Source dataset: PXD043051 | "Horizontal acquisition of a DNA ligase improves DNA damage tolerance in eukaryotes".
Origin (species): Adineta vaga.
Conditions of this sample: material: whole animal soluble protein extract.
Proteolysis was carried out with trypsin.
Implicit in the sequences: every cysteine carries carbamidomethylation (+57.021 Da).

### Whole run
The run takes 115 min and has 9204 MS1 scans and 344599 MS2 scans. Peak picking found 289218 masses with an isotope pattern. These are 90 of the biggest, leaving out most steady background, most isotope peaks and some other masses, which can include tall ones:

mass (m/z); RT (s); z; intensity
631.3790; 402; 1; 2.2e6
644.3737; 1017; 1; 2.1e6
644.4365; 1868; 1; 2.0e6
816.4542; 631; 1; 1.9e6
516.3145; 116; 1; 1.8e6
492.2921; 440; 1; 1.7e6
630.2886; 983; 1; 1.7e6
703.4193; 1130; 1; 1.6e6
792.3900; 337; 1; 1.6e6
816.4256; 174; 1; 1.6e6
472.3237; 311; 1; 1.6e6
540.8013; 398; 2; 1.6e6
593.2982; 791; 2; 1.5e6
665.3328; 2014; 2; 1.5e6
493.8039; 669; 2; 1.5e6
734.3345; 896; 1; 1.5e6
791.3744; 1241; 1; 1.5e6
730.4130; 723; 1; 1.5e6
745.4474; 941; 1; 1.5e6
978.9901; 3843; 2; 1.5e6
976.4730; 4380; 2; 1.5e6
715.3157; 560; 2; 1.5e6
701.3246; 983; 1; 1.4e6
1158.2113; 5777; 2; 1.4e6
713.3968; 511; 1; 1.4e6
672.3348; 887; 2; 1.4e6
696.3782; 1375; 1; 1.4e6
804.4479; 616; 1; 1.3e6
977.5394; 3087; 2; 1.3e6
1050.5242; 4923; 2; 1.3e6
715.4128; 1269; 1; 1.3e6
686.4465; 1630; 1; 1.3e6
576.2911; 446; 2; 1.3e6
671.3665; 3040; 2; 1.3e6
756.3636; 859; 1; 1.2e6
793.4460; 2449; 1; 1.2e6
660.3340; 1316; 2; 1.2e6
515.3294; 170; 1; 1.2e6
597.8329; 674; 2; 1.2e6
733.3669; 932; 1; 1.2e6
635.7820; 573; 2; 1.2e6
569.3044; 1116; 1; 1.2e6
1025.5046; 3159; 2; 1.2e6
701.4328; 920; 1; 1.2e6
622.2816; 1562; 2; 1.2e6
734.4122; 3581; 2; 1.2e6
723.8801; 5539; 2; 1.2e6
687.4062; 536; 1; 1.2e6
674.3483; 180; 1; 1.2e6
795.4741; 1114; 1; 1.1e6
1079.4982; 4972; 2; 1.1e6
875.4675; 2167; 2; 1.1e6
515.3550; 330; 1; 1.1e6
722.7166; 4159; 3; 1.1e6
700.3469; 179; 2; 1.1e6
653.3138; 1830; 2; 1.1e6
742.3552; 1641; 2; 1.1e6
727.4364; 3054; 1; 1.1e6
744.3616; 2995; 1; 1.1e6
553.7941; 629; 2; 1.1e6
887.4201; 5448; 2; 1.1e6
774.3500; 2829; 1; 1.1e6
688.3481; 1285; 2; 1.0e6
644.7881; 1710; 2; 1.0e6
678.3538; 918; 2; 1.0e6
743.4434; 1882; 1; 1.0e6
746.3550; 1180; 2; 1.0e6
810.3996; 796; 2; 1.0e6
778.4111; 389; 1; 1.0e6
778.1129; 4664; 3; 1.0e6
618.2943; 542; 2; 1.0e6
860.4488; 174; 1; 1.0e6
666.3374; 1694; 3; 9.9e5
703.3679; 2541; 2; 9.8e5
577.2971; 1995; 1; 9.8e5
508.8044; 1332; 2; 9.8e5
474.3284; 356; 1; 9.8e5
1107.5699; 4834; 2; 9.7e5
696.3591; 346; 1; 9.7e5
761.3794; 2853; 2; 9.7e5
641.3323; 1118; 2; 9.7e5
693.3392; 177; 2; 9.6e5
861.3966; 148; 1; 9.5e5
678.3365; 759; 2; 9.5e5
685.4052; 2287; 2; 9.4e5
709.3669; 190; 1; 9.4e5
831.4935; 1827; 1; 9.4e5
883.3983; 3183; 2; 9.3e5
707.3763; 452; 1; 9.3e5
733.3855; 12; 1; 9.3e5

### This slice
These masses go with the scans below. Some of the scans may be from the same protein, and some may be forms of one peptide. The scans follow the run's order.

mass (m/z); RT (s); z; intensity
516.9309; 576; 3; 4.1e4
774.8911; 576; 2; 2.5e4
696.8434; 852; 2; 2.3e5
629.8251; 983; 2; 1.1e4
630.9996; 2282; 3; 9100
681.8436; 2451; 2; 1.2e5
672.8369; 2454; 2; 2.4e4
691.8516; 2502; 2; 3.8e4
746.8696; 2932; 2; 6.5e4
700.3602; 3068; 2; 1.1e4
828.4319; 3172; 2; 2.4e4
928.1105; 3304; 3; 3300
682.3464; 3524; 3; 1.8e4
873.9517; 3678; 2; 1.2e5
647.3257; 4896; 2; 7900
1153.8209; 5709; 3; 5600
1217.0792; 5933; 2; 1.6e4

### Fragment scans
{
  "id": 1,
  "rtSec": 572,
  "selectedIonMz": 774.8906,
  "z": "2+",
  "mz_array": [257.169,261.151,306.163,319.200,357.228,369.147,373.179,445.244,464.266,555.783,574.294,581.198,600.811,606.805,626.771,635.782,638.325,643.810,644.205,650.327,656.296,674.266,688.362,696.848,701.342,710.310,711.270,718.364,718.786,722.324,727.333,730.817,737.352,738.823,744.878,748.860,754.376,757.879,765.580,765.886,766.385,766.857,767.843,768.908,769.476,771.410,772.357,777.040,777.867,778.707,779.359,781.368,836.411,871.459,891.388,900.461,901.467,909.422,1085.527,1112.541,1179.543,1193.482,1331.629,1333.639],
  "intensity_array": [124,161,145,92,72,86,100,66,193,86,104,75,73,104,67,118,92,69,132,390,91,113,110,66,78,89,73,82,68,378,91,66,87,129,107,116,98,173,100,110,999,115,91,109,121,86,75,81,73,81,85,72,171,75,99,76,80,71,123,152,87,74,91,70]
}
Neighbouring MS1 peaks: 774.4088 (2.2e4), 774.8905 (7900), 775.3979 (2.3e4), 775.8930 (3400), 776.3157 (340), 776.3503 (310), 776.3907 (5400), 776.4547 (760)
Interpreted peaks: 357.228 a3; 464.266 y4; 643.810 b11-17(2+); 650.327 y6; 696.848 y12(2+); 765.886 precursor-18(2+); 766.385 precursor-17(2+); 779.359 y7; 891.388 y8-17; 1085.527 b9
Putative peptide: REVQKEEGEAFAR
Reliability: 90%

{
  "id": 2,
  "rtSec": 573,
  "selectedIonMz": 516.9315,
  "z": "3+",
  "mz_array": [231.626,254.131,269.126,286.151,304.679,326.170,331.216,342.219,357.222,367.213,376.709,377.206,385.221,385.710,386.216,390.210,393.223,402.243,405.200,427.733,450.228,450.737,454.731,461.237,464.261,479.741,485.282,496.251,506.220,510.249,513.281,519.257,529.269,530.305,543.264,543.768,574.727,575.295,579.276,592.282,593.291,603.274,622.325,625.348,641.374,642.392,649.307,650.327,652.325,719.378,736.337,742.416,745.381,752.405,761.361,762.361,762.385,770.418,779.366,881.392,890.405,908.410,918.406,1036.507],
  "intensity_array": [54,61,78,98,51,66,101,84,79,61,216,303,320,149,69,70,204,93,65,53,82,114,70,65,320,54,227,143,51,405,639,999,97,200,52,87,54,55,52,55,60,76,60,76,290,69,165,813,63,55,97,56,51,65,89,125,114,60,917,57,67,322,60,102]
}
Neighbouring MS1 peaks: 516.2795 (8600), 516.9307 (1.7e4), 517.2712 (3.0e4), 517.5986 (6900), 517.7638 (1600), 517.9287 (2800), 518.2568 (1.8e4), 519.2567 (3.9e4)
The same neutral mass as scan 1, in a different charge state and at about the same time. Shared peaks include scan 1's y4, y6 and y7.
Interpreted peaks: 269.126 b2-17; 286.151 b2; 357.222 a3; 367.213 b3-18; 376.709 b6-18(2+); 377.206 b6-17(2+); 385.221 b3; 385.710 b6(2+); 393.223 y3; 450.228 b7(2+); 464.261 y4; 485.282 a4; 496.251 b4-17; 510.249 y9-17(2+); 513.281 b4; 543.264 b9(2+); 575.295 y5-18; 641.374 b5; 650.327 y6; 652.325 b11(2+); 742.416 a6; 752.405 b6-18; 761.361 y7-18; 770.418 b6; 779.366 y7; 890.405 y8-18; 908.410 y8; 1036.507 y9
Putative peptide: REVQKEEGEAFAR
Reliability: 99%

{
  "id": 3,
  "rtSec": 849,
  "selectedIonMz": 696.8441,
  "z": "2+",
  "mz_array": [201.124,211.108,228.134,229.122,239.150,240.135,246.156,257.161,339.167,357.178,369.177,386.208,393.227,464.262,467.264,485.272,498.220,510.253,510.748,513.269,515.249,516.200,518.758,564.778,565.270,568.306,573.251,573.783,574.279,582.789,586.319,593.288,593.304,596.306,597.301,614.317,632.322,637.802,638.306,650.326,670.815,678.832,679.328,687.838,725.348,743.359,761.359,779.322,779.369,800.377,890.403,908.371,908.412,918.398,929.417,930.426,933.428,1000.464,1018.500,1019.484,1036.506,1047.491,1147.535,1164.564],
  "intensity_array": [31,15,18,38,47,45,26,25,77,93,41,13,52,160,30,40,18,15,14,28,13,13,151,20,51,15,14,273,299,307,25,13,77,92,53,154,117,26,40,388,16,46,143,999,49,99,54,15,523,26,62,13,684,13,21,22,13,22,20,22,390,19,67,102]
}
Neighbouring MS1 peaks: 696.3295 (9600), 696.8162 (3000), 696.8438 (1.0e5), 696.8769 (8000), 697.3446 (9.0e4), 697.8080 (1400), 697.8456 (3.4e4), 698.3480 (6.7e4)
Against scan 1, this peptide measures about 156.09 Da lighter. Recurring here: that scan's y4, y6 and y7. Shifted by that mass: that scan's b9 to 929.417 (b8 here).
Interpreted peaks: 201.124 a2; 211.108 b2-18; 228.134 int VQ; 246.156 y2; 257.161 int QK; 339.167 b3-18; 357.178 b3; 393.227 y3; 464.262 y4; 467.264 b4-18; 485.272 b4; 515.249 int QKEE; 518.758 y9(2+); 573.783 y10-18(2+); 574.279 y10-17(2+); 582.789 y10(2+); 586.319 a5; 593.304 y5; 596.306 b5-18; 614.317 b5; 632.322 y11(2+); 650.326 y6; 687.838 precursor-18(2+); 725.348 b6-18; 743.359 b6; 761.359 y7-18; 779.369 y7; 800.377 b7; 890.403 y8-18; 908.412 y8; 929.417 b8; 930.426 b8 M+1; 1000.464 b9; 1018.500 y9-18; 1019.484 y9-17; 1036.506 y9; 1147.535 b10; 1164.564 y10
Putative peptide: EVQKEEGEAFAR
Reliability: 99%

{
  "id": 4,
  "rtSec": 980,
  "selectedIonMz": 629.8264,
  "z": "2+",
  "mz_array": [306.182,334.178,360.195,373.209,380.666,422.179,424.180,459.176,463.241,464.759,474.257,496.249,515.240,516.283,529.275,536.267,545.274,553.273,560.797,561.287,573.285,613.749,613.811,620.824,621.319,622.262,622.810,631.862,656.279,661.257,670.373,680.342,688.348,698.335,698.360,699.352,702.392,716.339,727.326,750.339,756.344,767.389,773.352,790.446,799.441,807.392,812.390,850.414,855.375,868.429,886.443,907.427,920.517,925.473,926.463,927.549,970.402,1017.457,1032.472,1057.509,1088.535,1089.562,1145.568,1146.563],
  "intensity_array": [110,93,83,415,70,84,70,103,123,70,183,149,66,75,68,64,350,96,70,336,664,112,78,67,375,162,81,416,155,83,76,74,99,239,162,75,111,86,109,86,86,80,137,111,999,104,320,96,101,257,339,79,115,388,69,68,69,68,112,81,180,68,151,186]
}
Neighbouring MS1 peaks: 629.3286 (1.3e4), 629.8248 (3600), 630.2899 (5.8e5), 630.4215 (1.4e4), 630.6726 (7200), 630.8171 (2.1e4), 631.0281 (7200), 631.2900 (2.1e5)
Interpreted peaks: 306.182 a3; 334.178 b3; 373.209 y3; 463.241 y8(2+); 474.257 y4; 536.267 y9-17(2+); 561.287 y5; 573.285 y10(2+); 620.824 precursor-18(2+); 621.319 precursor-17(2+); 670.373 a6; 680.342 b6-18; 698.360 b6; 767.389 b7-18; 812.390 y7; 868.429 b8-18; 886.443 b8; 925.473 y8; 1088.535 y9; 1145.568 y10; 1146.563 y10 M+1
Putative peptide: IGYLNHSTPEK
Reliability: 99%

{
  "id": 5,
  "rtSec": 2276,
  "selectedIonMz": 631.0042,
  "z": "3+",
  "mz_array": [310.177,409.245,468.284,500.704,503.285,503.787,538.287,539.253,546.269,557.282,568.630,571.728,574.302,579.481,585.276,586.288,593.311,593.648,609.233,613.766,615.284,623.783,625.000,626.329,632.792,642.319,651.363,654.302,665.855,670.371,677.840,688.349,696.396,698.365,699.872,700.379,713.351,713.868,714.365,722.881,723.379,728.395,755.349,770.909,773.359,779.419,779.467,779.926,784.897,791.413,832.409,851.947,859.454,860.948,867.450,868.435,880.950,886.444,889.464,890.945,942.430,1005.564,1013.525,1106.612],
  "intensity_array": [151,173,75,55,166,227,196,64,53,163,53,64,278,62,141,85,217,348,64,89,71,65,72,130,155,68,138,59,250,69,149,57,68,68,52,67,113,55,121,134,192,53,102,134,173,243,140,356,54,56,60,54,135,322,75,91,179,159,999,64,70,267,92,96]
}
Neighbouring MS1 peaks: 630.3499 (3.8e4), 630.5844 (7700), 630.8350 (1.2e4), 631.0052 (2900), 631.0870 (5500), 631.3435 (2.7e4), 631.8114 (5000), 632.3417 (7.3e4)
Relative to scan 4, this peptide measures about 632.35 Da heavier. Recurring here: scan 4's b6 and b8. Moved by the same mass, divided by the ion's charge: scan 4's y3 to 1005.564 (y8 here), y4 to 1106.612 (y9 here), y8(2+) to 779.419 (y13(2+) here), y10(2+) to 889.464 (y15(2+) here).
Interpreted peaks: 310.177 y2; 409.245 y3; 468.284 int PEKL; 503.285 y8(2+); 538.287 y4; 574.302 y14(3+); 593.311 y15(3+); 593.648 y15(3+) M+1; 625.000 precursor-18(3+); 665.855 y11(2+); 670.371 a6; 696.396 int PEKLEV; 698.365 b6; 713.868 y12-18(2+); 714.365 y12-17(2+); 722.881 y12(2+); 723.379 y12(2+) M+1; 770.909 y13-17(2+); 779.419 y13(2+); 779.467 y6; 779.926 y13(2+) M+1; 791.413 b14(2+); 851.947 y14-18(2+); 860.948 y14(2+); 868.435 b8-18; 880.950 y15-17(2+); 886.444 b8; 889.464 y15(2+); 1005.564 y8; 1106.612 y9
Putative peptide: IGYLNHSTPEKLEVYK
Reliability: 99%

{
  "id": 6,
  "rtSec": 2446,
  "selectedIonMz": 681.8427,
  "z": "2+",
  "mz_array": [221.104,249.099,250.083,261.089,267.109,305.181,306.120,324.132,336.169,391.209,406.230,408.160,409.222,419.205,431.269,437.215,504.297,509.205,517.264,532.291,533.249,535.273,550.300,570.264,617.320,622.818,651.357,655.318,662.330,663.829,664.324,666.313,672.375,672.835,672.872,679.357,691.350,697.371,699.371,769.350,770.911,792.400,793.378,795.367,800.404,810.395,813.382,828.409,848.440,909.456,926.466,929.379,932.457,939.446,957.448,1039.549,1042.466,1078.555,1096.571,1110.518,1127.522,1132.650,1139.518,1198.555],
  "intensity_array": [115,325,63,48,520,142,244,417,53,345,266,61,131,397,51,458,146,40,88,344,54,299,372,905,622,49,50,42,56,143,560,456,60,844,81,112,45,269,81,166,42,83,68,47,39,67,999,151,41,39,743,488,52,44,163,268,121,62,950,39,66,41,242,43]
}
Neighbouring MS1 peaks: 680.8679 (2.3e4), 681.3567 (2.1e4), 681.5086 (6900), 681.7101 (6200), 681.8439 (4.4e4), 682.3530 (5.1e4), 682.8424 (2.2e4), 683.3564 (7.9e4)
Interpreted peaks: 249.099 b2-18; 261.089 int ME; 267.109 b2; 305.181 y3; 306.120 b3-18; 324.132 b3; 406.230 y4; 408.160 int FME; 409.222 a4; 419.205 b4-18; 437.215 b4; 509.205 int FMET; 517.264 y5-18; 532.291 b5-18; 535.273 y5; 550.300 b5; 617.320 y11(2+); 666.313 y6; 672.835 precursor-18(2+); 679.357 b6-18; 697.371 b6; 795.367 y7-18; 810.395 b7-18; 813.382 y7; 828.409 b7; 926.466 y8; 939.446 b8-18; 957.448 b8; 1039.549 y9; 1078.555 y10-18; 1096.571 y10; 1127.522 b10-18; 1198.555 b11-18
Putative peptide: EHGLIFMETSAK
Reliability: 99%

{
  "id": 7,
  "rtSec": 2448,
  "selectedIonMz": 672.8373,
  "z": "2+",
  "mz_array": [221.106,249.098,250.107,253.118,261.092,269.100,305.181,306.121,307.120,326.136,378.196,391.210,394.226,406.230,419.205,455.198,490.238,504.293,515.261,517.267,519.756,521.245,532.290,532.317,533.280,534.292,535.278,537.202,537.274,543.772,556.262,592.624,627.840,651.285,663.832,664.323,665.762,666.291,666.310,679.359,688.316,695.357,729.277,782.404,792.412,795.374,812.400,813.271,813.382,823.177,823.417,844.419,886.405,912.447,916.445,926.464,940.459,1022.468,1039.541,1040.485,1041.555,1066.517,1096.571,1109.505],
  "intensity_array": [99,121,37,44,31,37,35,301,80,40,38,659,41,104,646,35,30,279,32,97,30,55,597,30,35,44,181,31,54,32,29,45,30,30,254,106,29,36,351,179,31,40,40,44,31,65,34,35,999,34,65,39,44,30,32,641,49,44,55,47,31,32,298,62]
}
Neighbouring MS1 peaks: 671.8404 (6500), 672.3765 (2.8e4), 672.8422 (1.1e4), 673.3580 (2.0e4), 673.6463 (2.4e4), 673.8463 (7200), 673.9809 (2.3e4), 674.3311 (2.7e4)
Against scan 6, the neutral mass is about 18.01 Da lighter. The peaks in common include scan 6's y3, y4, y5, y6, y7, y8, y9 and y10. Shifted by that mass: that scan's b2 to 249.098, b3 to 306.121, b4 to 419.205, b5 to 532.290, b6 to 679.359.
Interpreted peaks: 221.106 a2; 249.098 b2; 261.092 int ME; 305.181 y3; 306.121 b3; 391.210 a4; 406.230 y4; 419.205 b4; 504.293 a5; 517.267 y5-18; 521.245 int IFME; 532.290 b5; 535.278 y5; 663.832 precursor-18(2+); 664.323 precursor-17(2+); 666.310 y6; 679.359 b6; 795.374 y7-18; 813.382 y7; 926.464 y8; 1022.468 b9-18; 1039.541 y9; 1040.485 b9; 1096.571 y10; 1109.505 b10-18
Putative peptide: (-18.01)-EHGLIFMETSAK
Reliability: 75%

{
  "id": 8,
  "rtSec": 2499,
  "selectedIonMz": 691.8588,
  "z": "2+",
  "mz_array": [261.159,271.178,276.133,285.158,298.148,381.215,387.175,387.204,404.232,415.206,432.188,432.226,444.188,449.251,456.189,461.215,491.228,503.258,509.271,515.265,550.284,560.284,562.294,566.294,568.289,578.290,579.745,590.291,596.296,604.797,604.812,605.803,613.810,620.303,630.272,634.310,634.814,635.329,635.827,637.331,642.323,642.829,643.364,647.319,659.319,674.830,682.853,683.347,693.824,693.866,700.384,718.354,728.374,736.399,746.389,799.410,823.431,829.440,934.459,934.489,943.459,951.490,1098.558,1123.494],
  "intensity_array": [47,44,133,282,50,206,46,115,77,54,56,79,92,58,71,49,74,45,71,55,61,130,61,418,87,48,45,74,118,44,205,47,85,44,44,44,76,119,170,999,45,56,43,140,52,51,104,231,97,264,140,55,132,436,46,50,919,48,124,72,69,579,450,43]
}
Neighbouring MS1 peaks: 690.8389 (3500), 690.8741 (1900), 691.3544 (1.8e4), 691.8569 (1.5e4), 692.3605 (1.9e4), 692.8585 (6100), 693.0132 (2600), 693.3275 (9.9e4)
Interpreted peaks: 276.133 int QF; 285.158 b3; 381.215 y3; 404.232 a4; 432.226 b4; 461.215 int GQFQ; 491.228 int QFQS; 509.271 y4; 560.284 b5; 566.294 y5; 604.812 y11-18(2+); 613.810 y11(2+); 620.303 y6-17; 637.331 y6; 642.323 y12(2+); 642.829 y12(2+) M+1; 647.319 b6; 682.853 precursor-18(2+); 683.347 precursor-17(2+); 728.374 b7-18; 736.399 y7; 746.389 b7; 799.410 b8-18; 823.431 y8; 934.459 y9-17; 951.490 y9; 1098.558 y10
Putative peptide: VGQFQSVAGQFSK
Reliability: 99%

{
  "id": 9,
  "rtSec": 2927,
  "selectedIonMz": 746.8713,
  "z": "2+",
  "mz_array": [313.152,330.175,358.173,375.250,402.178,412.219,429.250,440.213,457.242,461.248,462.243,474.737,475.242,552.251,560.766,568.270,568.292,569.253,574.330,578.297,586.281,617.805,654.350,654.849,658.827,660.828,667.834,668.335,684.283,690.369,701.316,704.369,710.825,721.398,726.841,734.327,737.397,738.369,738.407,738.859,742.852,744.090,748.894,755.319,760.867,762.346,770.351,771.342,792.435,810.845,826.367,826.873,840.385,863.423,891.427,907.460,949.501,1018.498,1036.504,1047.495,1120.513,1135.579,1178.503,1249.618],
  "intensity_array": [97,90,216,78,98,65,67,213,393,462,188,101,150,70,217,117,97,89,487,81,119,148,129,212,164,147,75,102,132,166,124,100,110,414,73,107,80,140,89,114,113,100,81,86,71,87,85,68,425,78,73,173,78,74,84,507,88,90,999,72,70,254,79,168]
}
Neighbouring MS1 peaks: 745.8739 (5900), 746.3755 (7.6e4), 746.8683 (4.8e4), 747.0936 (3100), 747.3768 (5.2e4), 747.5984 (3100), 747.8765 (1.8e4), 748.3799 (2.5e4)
Interpreted peaks: 330.175 y3-17; 358.173 b4; 440.213 b5-17; 457.242 b5; 461.248 y4; 568.270 b6-18; 568.292 y10(2+); 569.253 b6-17; 574.330 y5; 586.281 b6; 660.828 y12(2+); 684.283 b7-17; 701.316 b7; 704.369 y6-17; 721.398 y6; 738.369 precursor-17(2+); 755.319 b8-17; 792.435 y7; 907.460 y8; 1018.498 y9-18; 1036.504 y9; 1135.579 y10; 1249.618 y11
Putative peptide: TAANVEDAFINTAR
Reliability: 99%

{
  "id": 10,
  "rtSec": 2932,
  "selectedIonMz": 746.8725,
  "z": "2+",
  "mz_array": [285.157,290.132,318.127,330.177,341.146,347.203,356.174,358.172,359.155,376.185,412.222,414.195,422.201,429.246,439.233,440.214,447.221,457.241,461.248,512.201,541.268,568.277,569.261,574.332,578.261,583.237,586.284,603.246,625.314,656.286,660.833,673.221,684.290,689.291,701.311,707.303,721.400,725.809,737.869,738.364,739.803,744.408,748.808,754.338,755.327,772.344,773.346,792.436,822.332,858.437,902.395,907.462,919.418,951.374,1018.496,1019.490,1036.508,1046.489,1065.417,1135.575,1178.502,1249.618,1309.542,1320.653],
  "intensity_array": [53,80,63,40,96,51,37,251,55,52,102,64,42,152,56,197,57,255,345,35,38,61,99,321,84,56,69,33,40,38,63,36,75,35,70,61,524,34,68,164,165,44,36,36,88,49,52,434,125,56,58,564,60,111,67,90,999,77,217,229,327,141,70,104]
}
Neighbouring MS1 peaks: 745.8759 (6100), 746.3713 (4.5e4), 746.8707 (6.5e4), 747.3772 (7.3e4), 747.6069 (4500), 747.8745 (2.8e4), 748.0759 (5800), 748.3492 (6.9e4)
Same precursor as scan 9 and at about the same time. The peaks in common include that scan's y5, y6, y7, y8, y9, y10, y11 and y12(2+).
Interpreted peaks: 285.157 int ANV; 330.177 y3-17; 341.146 b4-17; 347.203 y3; 358.172 b4; 429.246 a5; 439.233 b5-18; 440.214 b5-17; 447.221 int DAFI; 457.241 b5; 461.248 y4; 568.277 b6-18; 569.261 b6-17; 574.332 y5; 586.284 b6; 625.314 y11(2+); 660.833 y12(2+); 684.290 b7-17; 701.311 b7; 721.400 y6; 737.869 precursor-18(2+); 738.364 precursor-17(2+); 754.338 b8-18; 755.327 b8-17; 772.344 b8; 792.436 y7; 902.395 b9-17; 907.462 y8; 919.418 b9; 1018.496 y9-18; 1036.508 y9; 1135.575 y10; 1249.618 y11; 1320.653 y12
Putative peptide: TAANVEDAFINTAR
Reliability: 99%

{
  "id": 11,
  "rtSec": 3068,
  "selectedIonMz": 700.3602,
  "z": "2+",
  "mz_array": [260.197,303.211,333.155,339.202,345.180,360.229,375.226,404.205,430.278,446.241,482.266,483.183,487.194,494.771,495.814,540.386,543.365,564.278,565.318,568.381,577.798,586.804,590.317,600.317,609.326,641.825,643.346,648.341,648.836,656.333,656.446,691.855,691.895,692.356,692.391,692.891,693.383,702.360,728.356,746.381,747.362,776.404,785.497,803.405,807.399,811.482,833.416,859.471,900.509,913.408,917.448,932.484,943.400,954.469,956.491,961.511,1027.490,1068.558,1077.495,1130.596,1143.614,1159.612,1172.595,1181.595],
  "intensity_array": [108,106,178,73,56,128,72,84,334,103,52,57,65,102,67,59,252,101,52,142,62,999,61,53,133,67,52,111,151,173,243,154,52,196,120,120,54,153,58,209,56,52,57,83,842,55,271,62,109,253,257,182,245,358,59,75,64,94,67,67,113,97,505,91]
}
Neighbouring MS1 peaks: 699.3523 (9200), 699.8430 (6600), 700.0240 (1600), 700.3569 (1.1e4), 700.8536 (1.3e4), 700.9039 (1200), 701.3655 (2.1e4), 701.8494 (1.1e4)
Interpreted peaks: 303.211 y2; 333.155 b3; 404.205 y6(2+); 446.241 b4; 564.278 y4-17; 807.399 y6; 954.469 y7; 1181.595 y9
Putative peptide: AFNIFPEYDKR
Reliability: 65%
Likely also present: KLNLVGWVENTK/2 at m/z 700.90, with 568.381 b5; 590.317 y5; 811.482 b7; 833.416 y7; 932.484 y8; 1159.612 y10

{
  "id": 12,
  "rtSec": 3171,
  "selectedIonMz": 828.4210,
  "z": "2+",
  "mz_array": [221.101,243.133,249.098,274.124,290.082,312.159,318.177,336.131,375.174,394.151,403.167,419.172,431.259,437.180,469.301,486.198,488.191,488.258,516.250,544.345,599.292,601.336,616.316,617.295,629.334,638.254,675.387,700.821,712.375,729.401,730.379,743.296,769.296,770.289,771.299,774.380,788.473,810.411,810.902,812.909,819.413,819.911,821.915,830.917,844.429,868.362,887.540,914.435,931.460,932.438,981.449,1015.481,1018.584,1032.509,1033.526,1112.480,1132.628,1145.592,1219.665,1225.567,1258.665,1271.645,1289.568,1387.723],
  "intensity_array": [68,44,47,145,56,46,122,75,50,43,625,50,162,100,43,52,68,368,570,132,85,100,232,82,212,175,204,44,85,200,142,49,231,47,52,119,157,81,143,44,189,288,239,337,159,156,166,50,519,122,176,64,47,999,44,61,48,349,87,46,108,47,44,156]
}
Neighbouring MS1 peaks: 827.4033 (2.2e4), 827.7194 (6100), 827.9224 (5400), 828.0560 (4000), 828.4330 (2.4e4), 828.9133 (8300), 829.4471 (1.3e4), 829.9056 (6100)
Interpreted peaks: 221.101 a2; 249.098 b2; 318.177 y3; 336.131 b3; 419.172 b4-18; 431.259 y4; 437.180 b4; 544.345 y5; 601.336 y11-18(2+); 638.254 b6; 675.387 y6; 769.296 b7; 788.473 y7; 819.413 precursor-18(2+); 819.911 precursor-17(2+); 868.362 b8; 887.540 y8; 981.449 b9; 1018.584 y9; 1112.480 b10; 1132.628 y10; 1219.665 y11; 1225.567 b11
Putative peptide: (-17.03)-QHSTSNMVIMLIGNK
Reliability: 99%

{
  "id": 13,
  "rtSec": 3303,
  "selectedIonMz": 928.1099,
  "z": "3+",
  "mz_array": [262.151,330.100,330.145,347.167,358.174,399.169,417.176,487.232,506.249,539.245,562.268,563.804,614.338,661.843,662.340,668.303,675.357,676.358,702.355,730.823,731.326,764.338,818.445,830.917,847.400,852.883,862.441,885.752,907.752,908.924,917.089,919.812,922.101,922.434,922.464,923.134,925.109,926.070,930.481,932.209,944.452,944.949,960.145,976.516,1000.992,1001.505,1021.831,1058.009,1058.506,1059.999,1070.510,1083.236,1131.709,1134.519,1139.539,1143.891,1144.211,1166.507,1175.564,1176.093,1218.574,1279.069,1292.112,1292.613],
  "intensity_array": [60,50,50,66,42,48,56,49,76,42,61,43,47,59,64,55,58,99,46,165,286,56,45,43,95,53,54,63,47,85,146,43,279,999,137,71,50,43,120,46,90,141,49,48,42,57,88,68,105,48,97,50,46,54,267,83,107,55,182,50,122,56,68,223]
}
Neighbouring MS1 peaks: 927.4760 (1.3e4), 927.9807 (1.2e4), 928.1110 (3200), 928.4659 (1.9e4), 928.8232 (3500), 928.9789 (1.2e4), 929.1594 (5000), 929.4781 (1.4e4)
Interpreted peaks: 262.151 y2; 330.145 b3-17; 347.167 b3; 417.176 b4-17; 487.232 b5-18; 562.268 y4; 661.843 b12(2+); 662.340 b12(2+) M+1; 668.303 b6; 675.357 y5; 730.823 y13(2+); 731.326 y13(2+) M+1; 764.338 b7-18; 847.400 y7; 908.924 y16(2+); 922.101 precursor-18(3+); 922.434 precursor-17(3+); 944.452 y17(2+); 944.949 y17(2+) M+1; 1000.992 y18(2+); 1058.009 y19(2+); 1058.506 y19(2+) M+1; 1139.539 y20(2+); 1218.574 y22(2+); 1292.112 y23(2+)
Putative peptide: QAFSAYNLALKDPASENDGDLHYSR
Reliability: 99%

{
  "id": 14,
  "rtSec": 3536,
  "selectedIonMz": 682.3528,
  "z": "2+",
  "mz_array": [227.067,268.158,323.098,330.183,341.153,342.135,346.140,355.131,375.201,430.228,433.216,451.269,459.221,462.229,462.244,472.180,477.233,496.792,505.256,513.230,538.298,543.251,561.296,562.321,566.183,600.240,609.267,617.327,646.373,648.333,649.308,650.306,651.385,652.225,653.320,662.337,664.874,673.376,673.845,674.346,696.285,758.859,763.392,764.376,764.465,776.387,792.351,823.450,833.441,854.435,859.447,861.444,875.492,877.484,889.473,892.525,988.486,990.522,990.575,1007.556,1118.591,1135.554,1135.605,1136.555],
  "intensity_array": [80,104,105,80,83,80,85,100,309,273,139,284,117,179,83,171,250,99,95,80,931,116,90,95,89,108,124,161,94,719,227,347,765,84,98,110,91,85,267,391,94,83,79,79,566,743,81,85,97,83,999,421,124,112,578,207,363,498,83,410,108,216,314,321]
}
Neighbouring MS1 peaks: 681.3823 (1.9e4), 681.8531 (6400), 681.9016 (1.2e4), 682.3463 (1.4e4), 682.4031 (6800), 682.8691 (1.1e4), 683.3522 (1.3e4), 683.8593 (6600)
Interpreted peaks: 451.269 y3; 472.180 b4; 538.298 y4; 600.240 b5; 651.385 y5; 673.845 precursor-17(2+); 674.346 precursor-17(2+) M+1; 696.285 b6-17; 764.465 y6; 875.492 y7-17; 892.525 y7; 990.522 y8-17; 1007.556 y8; 1118.591 y9-17; 1135.605 y9
Putative peptide: NNQDQLLSYLR
Reliability: 99%

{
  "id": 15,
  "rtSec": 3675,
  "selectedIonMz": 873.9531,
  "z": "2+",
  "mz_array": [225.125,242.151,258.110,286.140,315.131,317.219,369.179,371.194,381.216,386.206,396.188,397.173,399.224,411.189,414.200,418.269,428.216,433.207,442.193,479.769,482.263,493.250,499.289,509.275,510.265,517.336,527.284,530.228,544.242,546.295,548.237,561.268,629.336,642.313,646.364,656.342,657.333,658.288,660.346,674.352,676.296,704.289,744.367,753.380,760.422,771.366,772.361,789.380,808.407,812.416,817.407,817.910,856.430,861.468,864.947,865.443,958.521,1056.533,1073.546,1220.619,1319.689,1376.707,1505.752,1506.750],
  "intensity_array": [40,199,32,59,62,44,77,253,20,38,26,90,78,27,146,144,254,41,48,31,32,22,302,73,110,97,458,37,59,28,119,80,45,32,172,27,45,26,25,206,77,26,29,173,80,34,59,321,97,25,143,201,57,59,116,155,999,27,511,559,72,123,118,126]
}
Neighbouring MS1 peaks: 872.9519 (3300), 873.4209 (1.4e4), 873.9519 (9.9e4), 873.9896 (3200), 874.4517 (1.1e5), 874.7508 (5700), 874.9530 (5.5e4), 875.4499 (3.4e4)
Interpreted peaks: 225.125 b2-17; 242.151 b2; 258.110 int QE; 286.140 int EGV; 315.131 int QEG; 317.219 y3; 371.194 b3; 411.189 b4-17; 414.200 int QEGV; 418.269 y4; 428.216 b4; 433.207 int EGVF; 442.193 int PTNE; 479.769 y9(2+); 499.289 a5; 509.275 b5-18; 517.336 y5; 527.284 b5; 642.313 int PTNEVT; 656.342 b6-18; 660.346 y12(2+); 674.352 b6; 744.367 y14-18(2+); 753.380 y14(2+); 760.422 y7; 771.366 b7-18; 789.380 b7; 808.407 y15-18(2+); 817.407 y15(2+); 817.910 y15(2+) M+1; 861.468 y8; 864.947 precursor-18(2+); 865.443 precursor-17(2+); 958.521 y9; 1056.533 y10-17; 1073.546 y10; 1220.619 y11; 1319.689 y12; 1376.707 y13; 1505.752 y14; 1506.750 y14 M+1
Putative peptide: IQEGVFDPTNEVTGIK
Reliability: 99%

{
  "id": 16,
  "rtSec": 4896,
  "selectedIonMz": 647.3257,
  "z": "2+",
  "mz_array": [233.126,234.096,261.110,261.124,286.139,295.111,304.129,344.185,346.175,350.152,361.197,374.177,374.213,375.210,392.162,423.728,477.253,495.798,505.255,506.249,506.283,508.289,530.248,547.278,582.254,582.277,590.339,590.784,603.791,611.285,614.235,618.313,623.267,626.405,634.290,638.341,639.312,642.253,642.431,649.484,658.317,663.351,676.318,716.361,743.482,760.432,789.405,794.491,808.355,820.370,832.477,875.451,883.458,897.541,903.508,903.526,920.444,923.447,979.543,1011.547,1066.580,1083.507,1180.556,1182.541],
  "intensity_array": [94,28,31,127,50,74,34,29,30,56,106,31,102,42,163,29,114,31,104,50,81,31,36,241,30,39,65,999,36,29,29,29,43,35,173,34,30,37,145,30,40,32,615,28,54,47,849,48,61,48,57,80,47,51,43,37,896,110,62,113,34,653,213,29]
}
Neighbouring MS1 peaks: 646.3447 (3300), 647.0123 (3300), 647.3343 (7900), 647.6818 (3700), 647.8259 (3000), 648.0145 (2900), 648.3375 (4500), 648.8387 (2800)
Interpreted peaks: 261.124 int PY; 295.111 int YM; 361.197 y2; 374.177 int MIE; 392.162 int PYM; 530.248 y3-17; 547.278 y3; 590.784 y8(2+); 634.290 int PYMIE; 676.318 y4; 789.405 y5; 820.370 int PYMIEW; 920.444 y6; 1083.507 y7; 1180.556 y8
Putative peptide: IPYMIEWWR
Reliability: 99%

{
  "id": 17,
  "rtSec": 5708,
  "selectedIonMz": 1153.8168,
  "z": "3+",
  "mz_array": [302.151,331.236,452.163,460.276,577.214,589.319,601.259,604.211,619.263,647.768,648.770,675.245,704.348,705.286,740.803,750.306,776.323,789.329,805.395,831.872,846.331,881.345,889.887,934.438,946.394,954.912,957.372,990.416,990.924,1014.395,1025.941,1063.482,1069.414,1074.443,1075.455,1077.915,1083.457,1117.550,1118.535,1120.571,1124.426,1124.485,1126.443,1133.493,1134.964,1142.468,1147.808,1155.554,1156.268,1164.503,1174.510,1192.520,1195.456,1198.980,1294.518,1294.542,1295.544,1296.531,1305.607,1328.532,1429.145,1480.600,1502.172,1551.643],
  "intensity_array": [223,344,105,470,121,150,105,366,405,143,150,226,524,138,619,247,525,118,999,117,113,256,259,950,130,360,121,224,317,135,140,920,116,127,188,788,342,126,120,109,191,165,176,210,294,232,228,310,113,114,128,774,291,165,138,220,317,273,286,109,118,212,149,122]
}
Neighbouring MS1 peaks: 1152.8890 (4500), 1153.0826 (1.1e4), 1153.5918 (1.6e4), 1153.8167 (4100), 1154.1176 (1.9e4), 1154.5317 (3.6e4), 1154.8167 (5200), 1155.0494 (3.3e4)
Interpreted peaks: no ion series assigned
Putative peptide: unidentified

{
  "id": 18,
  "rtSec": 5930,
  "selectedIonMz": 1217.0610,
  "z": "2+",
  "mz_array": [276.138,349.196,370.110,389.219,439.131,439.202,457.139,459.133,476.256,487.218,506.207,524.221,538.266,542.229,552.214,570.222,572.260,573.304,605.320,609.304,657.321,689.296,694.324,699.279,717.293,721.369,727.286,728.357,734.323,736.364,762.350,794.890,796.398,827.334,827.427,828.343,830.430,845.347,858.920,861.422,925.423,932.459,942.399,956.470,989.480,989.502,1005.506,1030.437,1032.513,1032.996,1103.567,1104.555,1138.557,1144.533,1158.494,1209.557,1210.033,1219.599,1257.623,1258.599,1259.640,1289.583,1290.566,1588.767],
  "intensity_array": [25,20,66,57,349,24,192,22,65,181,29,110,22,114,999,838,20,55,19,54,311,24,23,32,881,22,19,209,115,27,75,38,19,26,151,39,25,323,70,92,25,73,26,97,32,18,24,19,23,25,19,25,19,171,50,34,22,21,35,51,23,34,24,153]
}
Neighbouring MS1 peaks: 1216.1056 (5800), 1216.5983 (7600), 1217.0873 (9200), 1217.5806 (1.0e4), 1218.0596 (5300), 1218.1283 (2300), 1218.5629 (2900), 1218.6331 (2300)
Interpreted peaks: no ion series assigned
Putative peptide: not identified

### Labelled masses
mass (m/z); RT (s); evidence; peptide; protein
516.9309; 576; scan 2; REVQKEEGEAFAR; Tetratricopeptide repeat protein 5 OB fold domain-containing protein (A0A815MJ79)
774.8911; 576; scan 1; REVQKEEGEAFAR; Tetratricopeptide repeat protein 5 OB fold domain-containing protein (A0A815MJ79)
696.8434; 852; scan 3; EVQKEEGEAFAR; Tetratricopeptide repeat protein 5 OB fold domain-containing protein (A0A815MJ79)
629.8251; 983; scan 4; IGYLNHSTPEK; 5'-nucleotidase (A0A815J174)
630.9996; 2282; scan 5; IGYLNHSTPEKLEVYK; 5'-nucleotidase (A0A815J174)
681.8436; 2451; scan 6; EHGLIFMETSAK; Tetratricopeptide repeat protein 5 OB fold domain-containing protein (A0A815MJ79)
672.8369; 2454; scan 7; (-18.01)-EHGLIFMETSAK (uncertain); Tetratricopeptide repeat protein 5 OB fold domain-containing protein (A0A815MJ79), if the peptide is right
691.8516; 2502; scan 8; VGQFQSVAGQFSK; Uncharacterized protein (A0A816B3Q7)
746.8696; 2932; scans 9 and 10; TAANVEDAFINTAR; Tetratricopeptide repeat protein 5 OB fold domain-containing protein (A0A815MJ79)
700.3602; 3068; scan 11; AFNIFPEYDKR (uncertain); Tetratricopeptide repeat protein 5 OB fold domain-containing protein (A0A815MJ79), if the peptide is right
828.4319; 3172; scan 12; (-17.03)-QHSTSNMVIMLIGNK; Tetratricopeptide repeat protein 5 OB fold domain-containing protein (A0A815MJ79)
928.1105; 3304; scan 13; QAFSAYNLALKDPASENDGDLHYSR; Tetratricopeptide repeat protein 5 OB fold domain-containing protein (A0A815MJ79)
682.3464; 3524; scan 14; NNQDQLLSYLR; Tetratricopeptide repeat protein 5 OB fold domain-containing protein (A0A815MJ79)
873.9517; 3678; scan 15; IQEGVFDPTNEVTGIK; Tetratricopeptide repeat protein 5 OB fold domain-containing protein (A0A815MJ79)
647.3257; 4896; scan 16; IPYMIEWWR; 5'-nucleotidase (A0A815J174)
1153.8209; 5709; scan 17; unassigned; -
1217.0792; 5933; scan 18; unassigned; -

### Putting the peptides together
- Scans 1, 2, 3, 6, 9, 10, 12, 13, 14 and 15: 8 peptides of Tetratricopeptide repeat protein 5 OB fold domain-containing protein (EDS130_LOCUS37507, A0A815MJ79, Adineta ricciae). These scans cover residues 106-120, 127-165, 171-186, 436-460 and 492-502 of its 653 residues. Scans 7 and 11 may belong here too.
- Scans 4, 5 and 16: 3 peptides of 5'-nucleotidase (EDS130_LOCUS38962, A0A815J174, Adineta ricciae). These scans cover residues 106-114 and 261-276 of its 299 residues.